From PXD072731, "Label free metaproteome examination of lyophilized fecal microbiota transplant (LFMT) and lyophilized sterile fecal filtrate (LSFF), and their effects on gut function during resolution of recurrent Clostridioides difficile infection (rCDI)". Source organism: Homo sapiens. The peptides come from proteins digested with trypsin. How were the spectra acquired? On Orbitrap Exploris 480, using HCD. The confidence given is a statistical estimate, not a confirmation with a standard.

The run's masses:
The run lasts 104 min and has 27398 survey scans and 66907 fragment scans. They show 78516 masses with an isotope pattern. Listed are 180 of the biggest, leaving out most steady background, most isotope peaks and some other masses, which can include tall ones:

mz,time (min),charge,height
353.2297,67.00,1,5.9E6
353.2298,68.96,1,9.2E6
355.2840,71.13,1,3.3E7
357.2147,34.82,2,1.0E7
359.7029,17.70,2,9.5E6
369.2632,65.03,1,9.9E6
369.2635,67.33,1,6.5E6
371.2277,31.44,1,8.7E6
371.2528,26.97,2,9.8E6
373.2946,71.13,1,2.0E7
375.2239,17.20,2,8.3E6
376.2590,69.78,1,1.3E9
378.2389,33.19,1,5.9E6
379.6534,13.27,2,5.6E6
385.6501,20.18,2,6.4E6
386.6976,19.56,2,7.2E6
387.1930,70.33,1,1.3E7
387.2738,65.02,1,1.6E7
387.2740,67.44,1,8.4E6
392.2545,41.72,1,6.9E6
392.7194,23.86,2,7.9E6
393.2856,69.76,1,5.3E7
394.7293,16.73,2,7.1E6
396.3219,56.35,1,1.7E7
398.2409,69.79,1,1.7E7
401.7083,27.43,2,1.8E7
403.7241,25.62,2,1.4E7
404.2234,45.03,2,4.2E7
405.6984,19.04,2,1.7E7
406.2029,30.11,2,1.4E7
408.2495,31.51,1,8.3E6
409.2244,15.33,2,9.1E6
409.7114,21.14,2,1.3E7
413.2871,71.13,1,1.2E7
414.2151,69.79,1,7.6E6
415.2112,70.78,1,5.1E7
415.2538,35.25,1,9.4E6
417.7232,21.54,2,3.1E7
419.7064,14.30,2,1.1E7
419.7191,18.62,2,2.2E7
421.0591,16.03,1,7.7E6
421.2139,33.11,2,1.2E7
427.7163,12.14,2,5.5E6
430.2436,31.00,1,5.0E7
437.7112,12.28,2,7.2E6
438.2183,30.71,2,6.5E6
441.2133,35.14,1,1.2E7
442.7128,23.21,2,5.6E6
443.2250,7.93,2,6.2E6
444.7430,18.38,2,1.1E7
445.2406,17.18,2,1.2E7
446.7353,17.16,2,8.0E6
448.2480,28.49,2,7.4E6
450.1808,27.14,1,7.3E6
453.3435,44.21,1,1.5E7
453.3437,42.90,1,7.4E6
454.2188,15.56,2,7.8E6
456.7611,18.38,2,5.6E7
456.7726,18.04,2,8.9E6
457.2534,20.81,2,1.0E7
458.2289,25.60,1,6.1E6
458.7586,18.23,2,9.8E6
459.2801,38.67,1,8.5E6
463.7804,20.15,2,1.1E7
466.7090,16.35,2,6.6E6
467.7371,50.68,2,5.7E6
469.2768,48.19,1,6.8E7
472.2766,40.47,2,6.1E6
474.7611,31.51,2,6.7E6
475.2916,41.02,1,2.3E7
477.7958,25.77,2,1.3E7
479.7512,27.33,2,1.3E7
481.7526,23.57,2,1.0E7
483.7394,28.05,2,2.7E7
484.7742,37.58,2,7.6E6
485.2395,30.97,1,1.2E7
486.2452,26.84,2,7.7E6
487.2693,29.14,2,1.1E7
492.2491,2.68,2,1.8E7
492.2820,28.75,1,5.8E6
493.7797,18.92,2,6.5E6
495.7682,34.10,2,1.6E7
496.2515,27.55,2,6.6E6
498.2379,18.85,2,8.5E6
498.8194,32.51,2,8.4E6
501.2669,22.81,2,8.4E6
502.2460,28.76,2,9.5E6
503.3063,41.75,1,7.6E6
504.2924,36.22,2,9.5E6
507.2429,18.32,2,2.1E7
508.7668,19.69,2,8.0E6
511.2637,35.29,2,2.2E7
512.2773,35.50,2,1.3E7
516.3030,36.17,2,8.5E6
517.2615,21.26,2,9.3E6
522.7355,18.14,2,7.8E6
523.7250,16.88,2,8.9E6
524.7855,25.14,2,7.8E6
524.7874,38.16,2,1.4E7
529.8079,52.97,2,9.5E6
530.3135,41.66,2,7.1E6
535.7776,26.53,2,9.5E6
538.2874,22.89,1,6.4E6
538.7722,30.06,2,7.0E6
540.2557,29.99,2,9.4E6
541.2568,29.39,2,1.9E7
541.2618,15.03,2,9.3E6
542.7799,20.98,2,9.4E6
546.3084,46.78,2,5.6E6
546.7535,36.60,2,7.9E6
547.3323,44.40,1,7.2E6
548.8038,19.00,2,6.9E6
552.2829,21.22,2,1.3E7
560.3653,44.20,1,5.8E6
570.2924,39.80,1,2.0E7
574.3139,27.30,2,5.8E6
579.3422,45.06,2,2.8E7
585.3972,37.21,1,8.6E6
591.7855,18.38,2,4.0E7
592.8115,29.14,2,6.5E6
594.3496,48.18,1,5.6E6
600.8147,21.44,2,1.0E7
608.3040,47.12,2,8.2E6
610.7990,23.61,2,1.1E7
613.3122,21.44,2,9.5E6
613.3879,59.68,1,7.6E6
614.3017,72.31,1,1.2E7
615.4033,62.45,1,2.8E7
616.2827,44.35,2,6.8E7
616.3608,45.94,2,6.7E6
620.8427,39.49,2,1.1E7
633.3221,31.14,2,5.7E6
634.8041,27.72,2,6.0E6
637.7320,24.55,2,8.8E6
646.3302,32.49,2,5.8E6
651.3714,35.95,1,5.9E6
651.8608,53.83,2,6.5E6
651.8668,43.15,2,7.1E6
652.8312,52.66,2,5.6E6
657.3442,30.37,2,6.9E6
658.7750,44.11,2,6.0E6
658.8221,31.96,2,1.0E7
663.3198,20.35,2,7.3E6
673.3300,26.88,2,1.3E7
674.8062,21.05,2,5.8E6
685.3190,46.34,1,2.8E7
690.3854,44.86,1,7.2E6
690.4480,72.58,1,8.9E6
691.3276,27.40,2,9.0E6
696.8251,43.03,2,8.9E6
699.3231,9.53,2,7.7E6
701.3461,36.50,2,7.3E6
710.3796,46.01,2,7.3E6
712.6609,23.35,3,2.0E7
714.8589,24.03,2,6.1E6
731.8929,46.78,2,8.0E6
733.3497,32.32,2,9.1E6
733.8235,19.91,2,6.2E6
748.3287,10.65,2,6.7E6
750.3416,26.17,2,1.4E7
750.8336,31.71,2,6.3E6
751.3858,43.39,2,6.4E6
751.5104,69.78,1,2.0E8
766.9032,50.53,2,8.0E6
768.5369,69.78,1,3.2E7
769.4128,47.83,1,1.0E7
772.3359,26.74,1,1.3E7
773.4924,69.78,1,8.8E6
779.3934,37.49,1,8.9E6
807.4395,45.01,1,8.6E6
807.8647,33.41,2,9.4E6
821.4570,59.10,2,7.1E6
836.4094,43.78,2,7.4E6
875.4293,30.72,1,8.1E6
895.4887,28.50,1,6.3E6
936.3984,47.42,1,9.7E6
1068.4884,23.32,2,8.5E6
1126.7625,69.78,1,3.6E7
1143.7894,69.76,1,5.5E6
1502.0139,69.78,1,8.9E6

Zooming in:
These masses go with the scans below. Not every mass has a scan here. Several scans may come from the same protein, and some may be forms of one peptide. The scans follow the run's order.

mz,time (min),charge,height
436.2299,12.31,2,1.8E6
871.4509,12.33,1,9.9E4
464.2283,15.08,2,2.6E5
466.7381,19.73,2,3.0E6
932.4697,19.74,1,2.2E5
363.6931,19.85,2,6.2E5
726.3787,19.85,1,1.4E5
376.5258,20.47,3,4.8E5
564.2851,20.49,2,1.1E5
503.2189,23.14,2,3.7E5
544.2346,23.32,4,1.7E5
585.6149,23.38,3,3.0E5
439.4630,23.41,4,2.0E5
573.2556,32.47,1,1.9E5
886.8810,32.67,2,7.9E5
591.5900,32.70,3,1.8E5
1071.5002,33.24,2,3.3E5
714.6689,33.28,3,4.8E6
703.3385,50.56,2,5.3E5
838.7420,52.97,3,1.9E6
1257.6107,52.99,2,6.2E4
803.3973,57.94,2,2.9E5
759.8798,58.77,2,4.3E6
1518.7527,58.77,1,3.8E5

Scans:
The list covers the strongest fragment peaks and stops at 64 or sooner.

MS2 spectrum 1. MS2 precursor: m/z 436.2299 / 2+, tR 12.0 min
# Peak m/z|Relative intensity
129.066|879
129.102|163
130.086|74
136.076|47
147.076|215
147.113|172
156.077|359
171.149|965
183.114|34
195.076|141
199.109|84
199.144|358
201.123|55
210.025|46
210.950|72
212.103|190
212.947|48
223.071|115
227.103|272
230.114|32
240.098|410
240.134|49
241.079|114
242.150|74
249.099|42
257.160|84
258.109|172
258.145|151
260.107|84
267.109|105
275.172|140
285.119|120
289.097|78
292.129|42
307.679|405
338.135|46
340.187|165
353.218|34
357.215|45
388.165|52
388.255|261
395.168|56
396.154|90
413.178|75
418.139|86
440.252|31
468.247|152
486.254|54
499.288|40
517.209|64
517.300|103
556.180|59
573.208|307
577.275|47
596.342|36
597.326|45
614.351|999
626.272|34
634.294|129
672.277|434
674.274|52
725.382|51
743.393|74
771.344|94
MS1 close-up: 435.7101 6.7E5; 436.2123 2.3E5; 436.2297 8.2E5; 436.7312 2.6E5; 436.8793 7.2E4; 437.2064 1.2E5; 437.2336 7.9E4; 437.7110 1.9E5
Best match: EQPELQK (firm)
What each peak is:
- 129.102: y1-H2O
- 130.086: y1-NH3
- 147.113: y1
- 230.114: a2
- 240.098: b2-H2O
- 241.079: b2-NH3
- 257.160: y2-H2O
- 258.109: b2
- 258.145: y2-NH3
- 275.172: y2
- 307.679: y5++
- 338.135: b3-NH3
- 340.187: int(PEL)
- 388.255: y3
- 468.247: int(QPEL)
- 499.288: y4-H2O
- 517.300: y4
- 596.342: y5-H2O
- 597.326: y5-NH3
- 614.351: y5
- 725.382: y6-NH3

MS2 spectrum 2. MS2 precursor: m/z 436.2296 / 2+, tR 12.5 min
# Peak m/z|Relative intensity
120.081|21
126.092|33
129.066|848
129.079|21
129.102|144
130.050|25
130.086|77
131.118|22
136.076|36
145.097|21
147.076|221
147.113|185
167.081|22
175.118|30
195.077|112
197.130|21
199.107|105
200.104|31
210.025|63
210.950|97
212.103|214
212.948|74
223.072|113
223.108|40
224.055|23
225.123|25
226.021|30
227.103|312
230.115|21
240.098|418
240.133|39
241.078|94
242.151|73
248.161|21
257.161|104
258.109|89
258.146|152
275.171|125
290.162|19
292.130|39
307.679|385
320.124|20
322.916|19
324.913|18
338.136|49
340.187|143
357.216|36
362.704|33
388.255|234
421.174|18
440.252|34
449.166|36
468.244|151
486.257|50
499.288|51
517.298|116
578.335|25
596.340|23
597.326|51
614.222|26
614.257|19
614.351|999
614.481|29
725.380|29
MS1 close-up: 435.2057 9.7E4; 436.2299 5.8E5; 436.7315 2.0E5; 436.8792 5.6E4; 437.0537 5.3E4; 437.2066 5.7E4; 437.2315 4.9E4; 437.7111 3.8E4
Same precursor as scan 1. Shared peaks include that scan's b2, y1, y2, y3, y4, y5 and y5++.
Best match: EQPELQK (firm)
What each peak is:
- 129.102: y1-H2O
- 130.086: y1-NH3
- 147.113: y1
- 199.107: int(PE-CO)
- 227.103: int(PE)
- 230.115: a2
- 240.098: b2-H2O
- 241.078: b2-NH3
- 242.151: int(LQ)
- 257.161: y2-H2O
- 258.109: b2
- 258.146: y2-NH3
- 275.171: y2
- 307.679: y5++
- 338.136: b3-NH3
- 340.187: int(PEL)
- 362.704: y6-H2O++
- 388.255: y3
- 468.244: int(QPEL)
- 499.288: y4-H2O
- 517.298: y4
- 596.340: y5-H2O
- 597.326: y5-NH3
- 614.351: y5
- 725.380: y6-NH3

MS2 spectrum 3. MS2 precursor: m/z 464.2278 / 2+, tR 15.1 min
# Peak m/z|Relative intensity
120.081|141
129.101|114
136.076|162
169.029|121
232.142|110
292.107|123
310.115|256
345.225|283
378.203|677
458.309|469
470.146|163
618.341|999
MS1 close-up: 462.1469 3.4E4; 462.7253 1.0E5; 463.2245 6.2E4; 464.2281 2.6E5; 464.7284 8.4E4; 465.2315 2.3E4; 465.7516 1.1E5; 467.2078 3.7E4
Best match: GDHC(+57.02)IIGR (firm)
What each peak is:
- 232.142: y2
- 292.107: b3-H2O
- 310.115: b3
- 345.225: y3
- 378.203: y6++
- 458.309: y4
- 470.146: b4
- 618.341: y5

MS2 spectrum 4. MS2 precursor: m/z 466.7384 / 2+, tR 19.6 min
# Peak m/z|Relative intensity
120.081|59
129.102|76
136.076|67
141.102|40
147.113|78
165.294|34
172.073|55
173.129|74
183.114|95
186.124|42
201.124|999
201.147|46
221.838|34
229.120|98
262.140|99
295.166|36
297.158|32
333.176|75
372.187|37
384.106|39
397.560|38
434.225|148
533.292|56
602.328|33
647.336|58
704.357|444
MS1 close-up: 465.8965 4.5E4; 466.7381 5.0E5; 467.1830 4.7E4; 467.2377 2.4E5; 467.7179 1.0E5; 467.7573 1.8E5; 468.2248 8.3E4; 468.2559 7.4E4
Best match: DLGNVTADK (firm)
What each peak is:
- 129.102: y1-H2O
- 147.113: y1
- 172.073: int(GN)
- 201.124: a2
- 229.120: b2
- 262.140: y2
- 333.176: y3
- 372.187: int(GNVT)
- 434.225: y4
- 533.292: y5
- 647.336: y6
- 704.357: y7

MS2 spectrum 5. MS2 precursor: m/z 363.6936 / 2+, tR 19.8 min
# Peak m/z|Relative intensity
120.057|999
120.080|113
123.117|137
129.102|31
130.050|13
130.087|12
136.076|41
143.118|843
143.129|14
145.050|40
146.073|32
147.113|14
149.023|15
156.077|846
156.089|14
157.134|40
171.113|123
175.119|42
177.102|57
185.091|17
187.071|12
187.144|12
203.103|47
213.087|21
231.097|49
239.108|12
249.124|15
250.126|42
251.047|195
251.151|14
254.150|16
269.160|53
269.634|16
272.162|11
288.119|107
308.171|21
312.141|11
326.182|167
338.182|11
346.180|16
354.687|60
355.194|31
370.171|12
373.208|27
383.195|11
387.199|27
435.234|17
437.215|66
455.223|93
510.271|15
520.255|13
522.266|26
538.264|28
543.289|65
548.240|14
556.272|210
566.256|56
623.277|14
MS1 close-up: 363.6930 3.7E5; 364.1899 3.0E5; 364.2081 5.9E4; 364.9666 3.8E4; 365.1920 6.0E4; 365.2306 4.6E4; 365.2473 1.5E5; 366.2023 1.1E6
Best match: GLTEGLH (firm)
What each peak is:
- 143.118: a2
- 156.077: y1
- 171.113: b2
- 187.071: int(EG)
- 203.103: int(TE-CO)
- 213.087: int(TE-H2O)
- 231.097: int(TE)
- 251.151: y2-H2O
- 254.150: b3-H2O
- 269.160: y2
- 269.634: y5-H2O++
- 272.162: b3
- 288.119: int(TEG)
- 308.171: y3-H2O
- 326.182: y3
- 354.687: precursor-H2O++
- 383.195: b4-H2O
- 437.215: y4-H2O
- 455.223: y4
- 538.264: y5-H2O
- 556.272: y5

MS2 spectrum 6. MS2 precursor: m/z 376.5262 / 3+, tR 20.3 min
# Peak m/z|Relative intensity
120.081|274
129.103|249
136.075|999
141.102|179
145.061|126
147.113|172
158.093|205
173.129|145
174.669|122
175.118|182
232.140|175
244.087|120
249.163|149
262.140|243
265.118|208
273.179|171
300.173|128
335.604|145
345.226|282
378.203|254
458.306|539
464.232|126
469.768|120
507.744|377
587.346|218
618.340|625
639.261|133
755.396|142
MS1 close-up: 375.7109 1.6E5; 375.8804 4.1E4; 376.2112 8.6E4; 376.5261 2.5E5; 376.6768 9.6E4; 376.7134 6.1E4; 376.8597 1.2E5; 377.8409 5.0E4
Against scan 3, the neutral mass is about 200.12 Da heavier. Recurring here: that scan's y2, y3, y4, y5 and y6++.
Best match: LSGDHC(+57.02)IIGR (firm)
What each peak is:
- 145.061: int(SG)
- 158.093: y1-NH3
- 173.129: a2
- 175.118: y1
- 232.140: y2
- 345.226: y3
- 378.203: y6++
- 458.306: y4
- 464.232: y8++
- 507.744: y9++
- 618.340: y5
- 755.396: y6

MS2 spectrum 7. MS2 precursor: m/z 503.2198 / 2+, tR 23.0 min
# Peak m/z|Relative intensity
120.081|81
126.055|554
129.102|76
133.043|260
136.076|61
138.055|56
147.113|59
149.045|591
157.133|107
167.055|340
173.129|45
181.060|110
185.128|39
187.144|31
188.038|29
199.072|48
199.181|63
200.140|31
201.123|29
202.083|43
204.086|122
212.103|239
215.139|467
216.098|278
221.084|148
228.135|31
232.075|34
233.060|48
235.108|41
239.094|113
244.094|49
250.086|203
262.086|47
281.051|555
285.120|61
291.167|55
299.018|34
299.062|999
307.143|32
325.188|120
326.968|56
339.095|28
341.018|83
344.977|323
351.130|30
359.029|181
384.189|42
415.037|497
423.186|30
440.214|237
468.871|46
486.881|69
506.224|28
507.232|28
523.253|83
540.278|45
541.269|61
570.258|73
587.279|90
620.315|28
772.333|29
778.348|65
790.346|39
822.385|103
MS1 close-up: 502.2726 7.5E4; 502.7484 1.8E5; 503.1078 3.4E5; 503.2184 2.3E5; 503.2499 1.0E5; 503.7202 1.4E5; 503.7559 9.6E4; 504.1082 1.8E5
Best match: SQPNLDTC(+57.02)A (fair)
What each peak is:
- 133.043: C(cam) immonium
- 199.072: b2-NH3
- 216.098: b2
- 232.075: y2-H2O
- 250.086: y2
- 351.130: y3
- 523.253: b5-NH3
- 540.278: b5
- 772.333: y7-H2O
- 790.346: y7

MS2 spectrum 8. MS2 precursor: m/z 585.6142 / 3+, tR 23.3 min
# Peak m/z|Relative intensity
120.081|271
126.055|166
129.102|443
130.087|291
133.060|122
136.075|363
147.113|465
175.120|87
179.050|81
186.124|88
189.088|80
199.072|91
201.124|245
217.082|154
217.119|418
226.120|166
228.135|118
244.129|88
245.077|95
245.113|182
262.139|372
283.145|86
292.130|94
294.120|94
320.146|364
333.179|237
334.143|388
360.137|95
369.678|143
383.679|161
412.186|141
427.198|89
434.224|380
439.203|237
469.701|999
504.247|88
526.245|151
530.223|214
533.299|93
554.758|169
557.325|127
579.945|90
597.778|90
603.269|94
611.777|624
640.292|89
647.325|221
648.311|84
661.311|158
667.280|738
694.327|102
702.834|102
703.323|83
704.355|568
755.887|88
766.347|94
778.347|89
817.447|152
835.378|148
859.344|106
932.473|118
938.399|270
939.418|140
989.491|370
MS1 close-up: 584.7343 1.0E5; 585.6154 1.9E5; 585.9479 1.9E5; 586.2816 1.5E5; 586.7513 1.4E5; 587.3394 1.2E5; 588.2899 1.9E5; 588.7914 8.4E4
Against scan 4, the neutral mass is about 822.36 Da heavier. Recurring here: that scan's y1, y2, y3, y4, y5 and y7.
Best match: DEERHVGDLGNVTADK (firm)
What each peak is:
- 129.102: y1-H2O
- 130.087: y1-NH3
- 147.113: y1
- 201.124: int(VT)
- 217.082: a2
- 244.129: y2-H2O
- 245.077: b2
- 245.113: y2-NH3
- 262.139: y2
- 333.179: y3
- 334.143: b5++
- 383.679: b6++
- 412.186: b7++
- 434.224: y4
- 469.701: b8++
- 526.245: b9++
- 530.223: b4
- 533.299: y5
- 554.758: b10++
- 579.945: precursor-NH3+++
- 603.269: b11-NH3++
- 611.777: b11++
- 661.311: b12++
- 667.280: b5
- 702.834: b13-H2O++
- 703.323: b13-NH3++
- 704.355: y7
- 755.887: y14++
- 766.347: b6
- 817.447: y8
- 932.473: y9
- 938.399: b8
- 989.491: y10

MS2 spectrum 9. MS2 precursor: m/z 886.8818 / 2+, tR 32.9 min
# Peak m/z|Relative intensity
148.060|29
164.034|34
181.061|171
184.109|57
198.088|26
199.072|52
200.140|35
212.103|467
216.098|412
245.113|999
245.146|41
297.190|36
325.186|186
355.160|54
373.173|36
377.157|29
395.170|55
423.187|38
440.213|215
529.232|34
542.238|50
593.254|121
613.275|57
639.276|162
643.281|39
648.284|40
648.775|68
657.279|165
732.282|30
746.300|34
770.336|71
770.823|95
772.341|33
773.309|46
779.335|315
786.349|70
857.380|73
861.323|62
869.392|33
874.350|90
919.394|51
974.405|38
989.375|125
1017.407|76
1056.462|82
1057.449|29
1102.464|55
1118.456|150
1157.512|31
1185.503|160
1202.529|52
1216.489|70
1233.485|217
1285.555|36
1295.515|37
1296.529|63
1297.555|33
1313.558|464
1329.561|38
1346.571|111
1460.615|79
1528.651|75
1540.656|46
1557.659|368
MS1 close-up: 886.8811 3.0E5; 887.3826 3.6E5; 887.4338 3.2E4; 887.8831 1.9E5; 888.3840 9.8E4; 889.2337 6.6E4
Best match: SQPNLDTC(+57.02)AFHEQPE (firm)
What each peak is:
- 148.060: y1
- 184.109: int(PN-CO)
- 198.088: b2-H2O
- 199.072: b2-NH3
- 212.103: int(PN)
- 216.098: b2
- 245.113: y2
- 325.186: int(PNL)
- 355.160: y3-H2O
- 373.173: y3
- 377.157: int(HEQ-H2O)
- 395.170: int(HEQ)
- 440.213: int(PNLD)
- 542.238: int(FHEQ)
- 639.276: y5
- 770.336: y13-H2O++
- 770.823: y13-NH3++
- 779.335: y13++
- 786.349: y6
- 857.380: y7
- 1017.407: y8
- 1118.456: y9
- 1233.485: y10
- 1346.571: y11
- 1460.615: y12
- 1528.651: b13
- 1557.659: y13

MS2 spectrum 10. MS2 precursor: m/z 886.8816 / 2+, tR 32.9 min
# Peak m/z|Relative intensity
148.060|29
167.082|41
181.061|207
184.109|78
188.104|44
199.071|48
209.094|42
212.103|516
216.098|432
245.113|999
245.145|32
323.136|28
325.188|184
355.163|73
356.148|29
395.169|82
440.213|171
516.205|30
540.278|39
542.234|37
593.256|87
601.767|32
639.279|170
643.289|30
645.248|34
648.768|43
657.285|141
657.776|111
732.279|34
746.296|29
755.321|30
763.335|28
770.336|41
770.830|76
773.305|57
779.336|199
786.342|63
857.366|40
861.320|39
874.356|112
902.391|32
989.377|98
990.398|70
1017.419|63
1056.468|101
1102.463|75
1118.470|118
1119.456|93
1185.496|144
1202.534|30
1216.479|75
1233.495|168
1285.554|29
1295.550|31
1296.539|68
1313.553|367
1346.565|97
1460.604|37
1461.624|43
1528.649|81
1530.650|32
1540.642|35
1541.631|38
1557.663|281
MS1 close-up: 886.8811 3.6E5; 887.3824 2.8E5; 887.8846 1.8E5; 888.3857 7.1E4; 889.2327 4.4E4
The same precursor as scan 9 and at about the same time. Shared peaks include that scan's y5, y6, y8, y10, y11, y12, y13 and y13++.
Best match: SQPNLDTC(+57.02)AFHEQPE (firm)
What each peak is:
- 148.060: y1
- 184.109: int(PN-CO)
- 188.104: a2
- 199.071: b2-NH3
- 212.103: int(PN)
- 216.098: b2
- 245.113: y2
- 325.188: int(PNL)
- 355.163: y3-H2O
- 356.148: y3-NH3
- 395.169: int(HEQ)
- 440.213: int(PNLD)
- 516.205: int(C(+57.02)AFH)
- 540.278: b5
- 542.234: int(FHEQ)
- 639.279: y5
- 770.336: y13-H2O++
- 779.336: y13++
- 786.342: y6
- 1017.419: y8
- 1233.495: y10
- 1346.565: y11
- 1460.604: y12
- 1528.649: b13
- 1540.642: y13-NH3
- 1557.663: y13

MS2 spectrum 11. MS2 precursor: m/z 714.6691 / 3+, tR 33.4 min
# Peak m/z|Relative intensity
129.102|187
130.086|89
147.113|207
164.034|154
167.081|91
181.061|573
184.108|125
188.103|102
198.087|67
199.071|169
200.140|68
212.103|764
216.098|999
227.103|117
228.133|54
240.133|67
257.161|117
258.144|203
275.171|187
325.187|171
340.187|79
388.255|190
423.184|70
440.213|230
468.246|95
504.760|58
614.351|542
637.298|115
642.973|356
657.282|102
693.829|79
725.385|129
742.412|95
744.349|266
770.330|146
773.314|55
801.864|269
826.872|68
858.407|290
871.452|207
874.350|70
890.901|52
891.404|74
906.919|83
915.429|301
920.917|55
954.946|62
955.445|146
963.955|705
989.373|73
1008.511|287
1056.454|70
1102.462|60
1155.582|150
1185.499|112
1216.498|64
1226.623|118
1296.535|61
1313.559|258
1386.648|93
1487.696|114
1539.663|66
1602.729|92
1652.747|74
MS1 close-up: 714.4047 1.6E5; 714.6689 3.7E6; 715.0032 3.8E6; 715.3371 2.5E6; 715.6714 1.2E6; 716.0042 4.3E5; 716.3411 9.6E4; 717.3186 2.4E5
Against scan 9, the neutral mass is about 369.24 Da heavier. Recurring here: that scan's b2. Moved by the same mass: that scan's y2 to 614.351 (y5 here), y3 to 742.412 (y6 here), y5 to 1008.511 (y8 here), y6 to 1155.582 (y9 here), y7 to 1226.623 (y10 here).
Best match: SQPNLDTC(+57.02)AFHEQPELQK (firm)
What each peak is:
- 129.102: y1-H2O
- 130.086: y1-NH3
- 147.113: y1
- 184.108: int(PN-CO)
- 188.103: a2
- 198.087: b2-H2O
- 199.071: b2-NH3
- 200.140: int(NL-CO)
- 212.103: int(PN)
- 216.098: b2
- 227.103: int(PE)
- 228.133: int(NL)
- 257.161: y2-H2O
- 258.144: y2-NH3
- 275.171: y2
- 325.187: int(PNL)
- 340.187: int(PEL)
- 388.255: y3
- 440.213: int(PNLD)
- 468.246: int(QPEL)
- 504.760: y8++
- 614.351: y5
- 637.298: b6-H2O
- 642.973: y16+++
- 693.829: y11++
- 725.385: y6-NH3
- 742.412: y6
- 744.349: y12++
- 801.864: y13++
- 858.407: y14++
- 871.452: y7
- 906.919: y15-NH3++
- 915.429: y15++
- 954.946: y16-H2O++
- 955.445: y16-NH3++
- 963.955: y16++
- 1008.511: y8
- 1155.582: y9
- 1226.623: y10
- 1386.648: y11
- 1487.696: y12
- 1602.729: y13

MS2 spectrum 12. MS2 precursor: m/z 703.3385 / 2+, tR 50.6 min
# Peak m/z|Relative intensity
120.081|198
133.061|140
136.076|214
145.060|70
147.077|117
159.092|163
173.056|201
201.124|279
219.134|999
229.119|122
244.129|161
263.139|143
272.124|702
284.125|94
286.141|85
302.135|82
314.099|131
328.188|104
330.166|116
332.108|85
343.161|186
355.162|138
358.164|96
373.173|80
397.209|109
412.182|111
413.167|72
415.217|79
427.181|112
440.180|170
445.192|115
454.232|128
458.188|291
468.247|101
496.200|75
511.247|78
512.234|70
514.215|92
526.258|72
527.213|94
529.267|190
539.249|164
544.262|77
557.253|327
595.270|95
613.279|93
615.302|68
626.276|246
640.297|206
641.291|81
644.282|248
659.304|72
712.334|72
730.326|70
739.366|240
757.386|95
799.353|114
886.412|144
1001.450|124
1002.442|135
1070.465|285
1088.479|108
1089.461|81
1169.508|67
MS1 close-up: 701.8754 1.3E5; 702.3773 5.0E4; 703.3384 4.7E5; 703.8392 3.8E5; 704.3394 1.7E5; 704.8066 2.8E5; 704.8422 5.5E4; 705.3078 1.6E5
Best match: DGVADVSIEDSVIS (firm)
What each peak is:
- 145.060: a2
- 173.056: b2
- 201.124: y2-H2O
- 219.134: y2
- 244.129: a3
- 272.124: b3
- 284.125: int(DVS-H2O)
- 286.141: int(VAD)
- 302.135: int(DVS)
- 314.099: int(EDS-H2O)
- 330.166: int(SIE)
- 332.108: int(EDS)
- 343.161: b4
- 358.164: int(IED)
- 373.173: int(ADVS)
- 415.217: int(DVSI)
- 440.180: b5-H2O
- 445.192: int(SIED)
- 458.188: b5
- 539.249: b6-H2O
- 557.253: b6
- 626.276: b7-H2O
- 644.282: b7
- 739.366: b8-H2O
- 757.386: b8
- 886.412: b9
- 1001.450: b10
- 1070.465: b11-H2O
- 1088.479: b11

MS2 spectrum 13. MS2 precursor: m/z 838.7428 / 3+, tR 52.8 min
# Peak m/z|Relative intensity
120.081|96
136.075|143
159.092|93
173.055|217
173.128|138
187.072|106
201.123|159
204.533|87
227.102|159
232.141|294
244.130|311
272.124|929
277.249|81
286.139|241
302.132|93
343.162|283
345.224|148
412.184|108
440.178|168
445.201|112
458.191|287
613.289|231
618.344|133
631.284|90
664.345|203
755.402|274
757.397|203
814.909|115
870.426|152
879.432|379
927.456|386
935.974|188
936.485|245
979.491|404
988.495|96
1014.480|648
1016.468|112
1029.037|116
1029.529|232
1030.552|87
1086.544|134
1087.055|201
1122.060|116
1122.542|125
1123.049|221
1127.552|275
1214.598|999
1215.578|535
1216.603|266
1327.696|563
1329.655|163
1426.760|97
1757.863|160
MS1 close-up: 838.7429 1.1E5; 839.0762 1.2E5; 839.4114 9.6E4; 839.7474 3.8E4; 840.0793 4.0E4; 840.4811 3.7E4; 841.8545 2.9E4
Compared with scan 12, the neutral mass is about 1108.54 Da heavier. Recurring here: scan 12's b2, b3, b4 and b5. Shifted by that mass: that scan's y2 to 1327.696 (y12 here).
Best match: DGVADVSIEDSVISLSGDHC(+57.02)IIGR (firm)
What each peak is:
- 173.055: b2
- 173.128: int(SI-CO)
- 187.072: int(AD)
- 201.123: int(SI)
- 232.141: y2
- 244.130: a3
- 272.124: b3
- 286.139: int(VAD)
- 343.162: b4
- 345.224: y3
- 440.178: b5-H2O
- 458.191: b5
- 618.344: y5
- 664.345: y12++
- 755.402: y6
- 757.397: y14++
- 814.909: y15++
- 870.426: y7
- 879.432: y16++
- 927.456: y8
- 935.974: y17++
- 979.491: y18++
- 1014.480: y9
- 1029.037: y19++
- 1086.544: y20++
- 1087.055: y20++ M+1
- 1122.060: y21++
- 1127.552: y10
- 1214.598: y11
- 1327.696: y12
- 1426.760: y13
- 1757.863: y16

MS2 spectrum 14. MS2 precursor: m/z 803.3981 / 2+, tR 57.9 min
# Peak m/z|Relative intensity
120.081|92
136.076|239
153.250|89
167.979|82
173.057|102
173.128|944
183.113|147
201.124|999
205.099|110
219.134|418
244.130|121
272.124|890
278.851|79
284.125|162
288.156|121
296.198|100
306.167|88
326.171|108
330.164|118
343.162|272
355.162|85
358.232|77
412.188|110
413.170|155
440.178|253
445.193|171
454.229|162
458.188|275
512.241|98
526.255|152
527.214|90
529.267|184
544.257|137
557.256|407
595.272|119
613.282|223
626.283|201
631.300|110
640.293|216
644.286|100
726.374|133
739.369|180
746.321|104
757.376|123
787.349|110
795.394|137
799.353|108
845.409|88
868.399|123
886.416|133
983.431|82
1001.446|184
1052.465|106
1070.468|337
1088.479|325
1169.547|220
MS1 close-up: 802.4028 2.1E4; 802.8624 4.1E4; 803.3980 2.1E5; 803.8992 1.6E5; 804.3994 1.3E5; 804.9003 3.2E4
Compared with scan 12, the neutral mass is about 200.12 Da heavier. The peaks in common include scan 12's b5, b6, b7, b8, b9, b10, b11 and y2.
Best match: DGVADVSIEDSVISLS (firm)
What each peak is:
- 173.057: b2
- 201.124: y2-H2O
- 219.134: y2
- 244.130: a3
- 272.124: b3
- 288.156: y3-H2O
- 306.167: y3
- 330.164: int(SIE)
- 343.162: b4
- 440.178: b5-H2O
- 445.193: int(SIED)
- 458.188: b5
- 529.267: a6
- 557.256: b6
- 626.283: b7-H2O
- 644.286: b7
- 739.369: b8-H2O
- 757.376: b8
- 868.399: b9-H2O
- 886.416: b9
- 983.431: b10-H2O
- 1001.446: b10
- 1070.468: b11-H2O
- 1088.479: b11
- 1169.547: b12-H2O

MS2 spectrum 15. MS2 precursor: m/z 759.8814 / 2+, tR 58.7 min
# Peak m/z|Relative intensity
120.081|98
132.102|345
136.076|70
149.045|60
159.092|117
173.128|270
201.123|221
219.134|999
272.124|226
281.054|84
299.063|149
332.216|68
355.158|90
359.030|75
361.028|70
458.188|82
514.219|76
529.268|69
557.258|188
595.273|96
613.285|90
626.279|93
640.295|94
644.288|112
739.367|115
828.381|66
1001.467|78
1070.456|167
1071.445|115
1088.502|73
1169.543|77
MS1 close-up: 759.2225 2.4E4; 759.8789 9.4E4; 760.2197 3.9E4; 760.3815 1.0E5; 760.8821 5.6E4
Compared with scan 14, the neutral mass is about 87.03 Da lighter. The peaks in common include that scan's b3, b5, b6 and b7. Shifted by that mass: that scan's y2 to 132.102 (y1 here), y3 to 219.134 (y2 here).
Best match: DGVADVSIEDSVISL (firm)
What each peak is:
- 132.102: y1
- 201.123: y2-H2O
- 219.134: y2
- 272.124: b3
- 332.216: y3
- 458.188: b5
- 557.258: b6
- 626.279: b7-H2O
- 644.288: b7
- 739.367: b8-H2O
- 1070.456: b11-H2O

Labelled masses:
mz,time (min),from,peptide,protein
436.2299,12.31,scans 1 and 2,EQPELQK,CST4 (or a close relative)
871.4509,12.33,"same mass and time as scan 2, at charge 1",EQPELQK,CST4 (or a close relative)
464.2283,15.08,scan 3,GDHC(+57.02)IIGR,SOD1
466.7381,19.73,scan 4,DLGNVTADK,SOD1
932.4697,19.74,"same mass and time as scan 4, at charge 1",DLGNVTADK,SOD1
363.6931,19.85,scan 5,GLTEGLH,SOD1
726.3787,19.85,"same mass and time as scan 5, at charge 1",GLTEGLH,SOD1
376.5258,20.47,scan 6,LSGDHC(+57.02)IIGR,SOD1
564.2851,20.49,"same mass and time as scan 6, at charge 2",LSGDHC(+57.02)IIGR,SOD1
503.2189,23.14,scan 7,SQPNLDTC(+57.02)A (uncertain),"CST4 (or a close relative), if the peptide is right"
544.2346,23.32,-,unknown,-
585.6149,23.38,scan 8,DEERHVGDLGNVTADK,SOD1
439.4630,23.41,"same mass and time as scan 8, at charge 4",DEERHVGDLGNVTADK,SOD1
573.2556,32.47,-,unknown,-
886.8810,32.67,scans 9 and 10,SQPNLDTC(+57.02)AFHEQPE,CST4 (or a close relative)
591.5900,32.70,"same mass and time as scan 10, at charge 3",SQPNLDTC(+57.02)AFHEQPE,CST4 (or a close relative)
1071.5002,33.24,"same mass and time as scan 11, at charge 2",SQPNLDTC(+57.02)AFHEQPELQK,CST4 (or a close relative)
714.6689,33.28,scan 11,SQPNLDTC(+57.02)AFHEQPELQK,CST4 (or a close relative)
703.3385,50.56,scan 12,DGVADVSIEDSVIS,SOD1
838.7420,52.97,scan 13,DGVADVSIEDSVISLSGDHC(+57.02)IIGR,SOD1
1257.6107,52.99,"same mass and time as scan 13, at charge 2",DGVADVSIEDSVISLSGDHC(+57.02)IIGR,SOD1
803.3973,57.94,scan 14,DGVADVSIEDSVISLS,SOD1
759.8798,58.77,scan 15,DGVADVSIEDSVISL,SOD1
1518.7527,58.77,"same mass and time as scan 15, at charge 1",DGVADVSIEDSVISL,SOD1

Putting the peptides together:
- Scans 1, 2, 9, 10 and 11: 3 peptides of Cystatin-S (CST4, P01036). These scans cover residues 97-114 of its 141 residues. Each could also come from a close relative. Scan 7 may belong here too.
- Scans 3, 4, 5, 6, 8, 12, 13, 14 and 15: 9 peptides of Superoxide dismutase [Cu-Zn] (SOD1, P00441). These scans cover residues 38-44 and 77-116 of its 154 residues.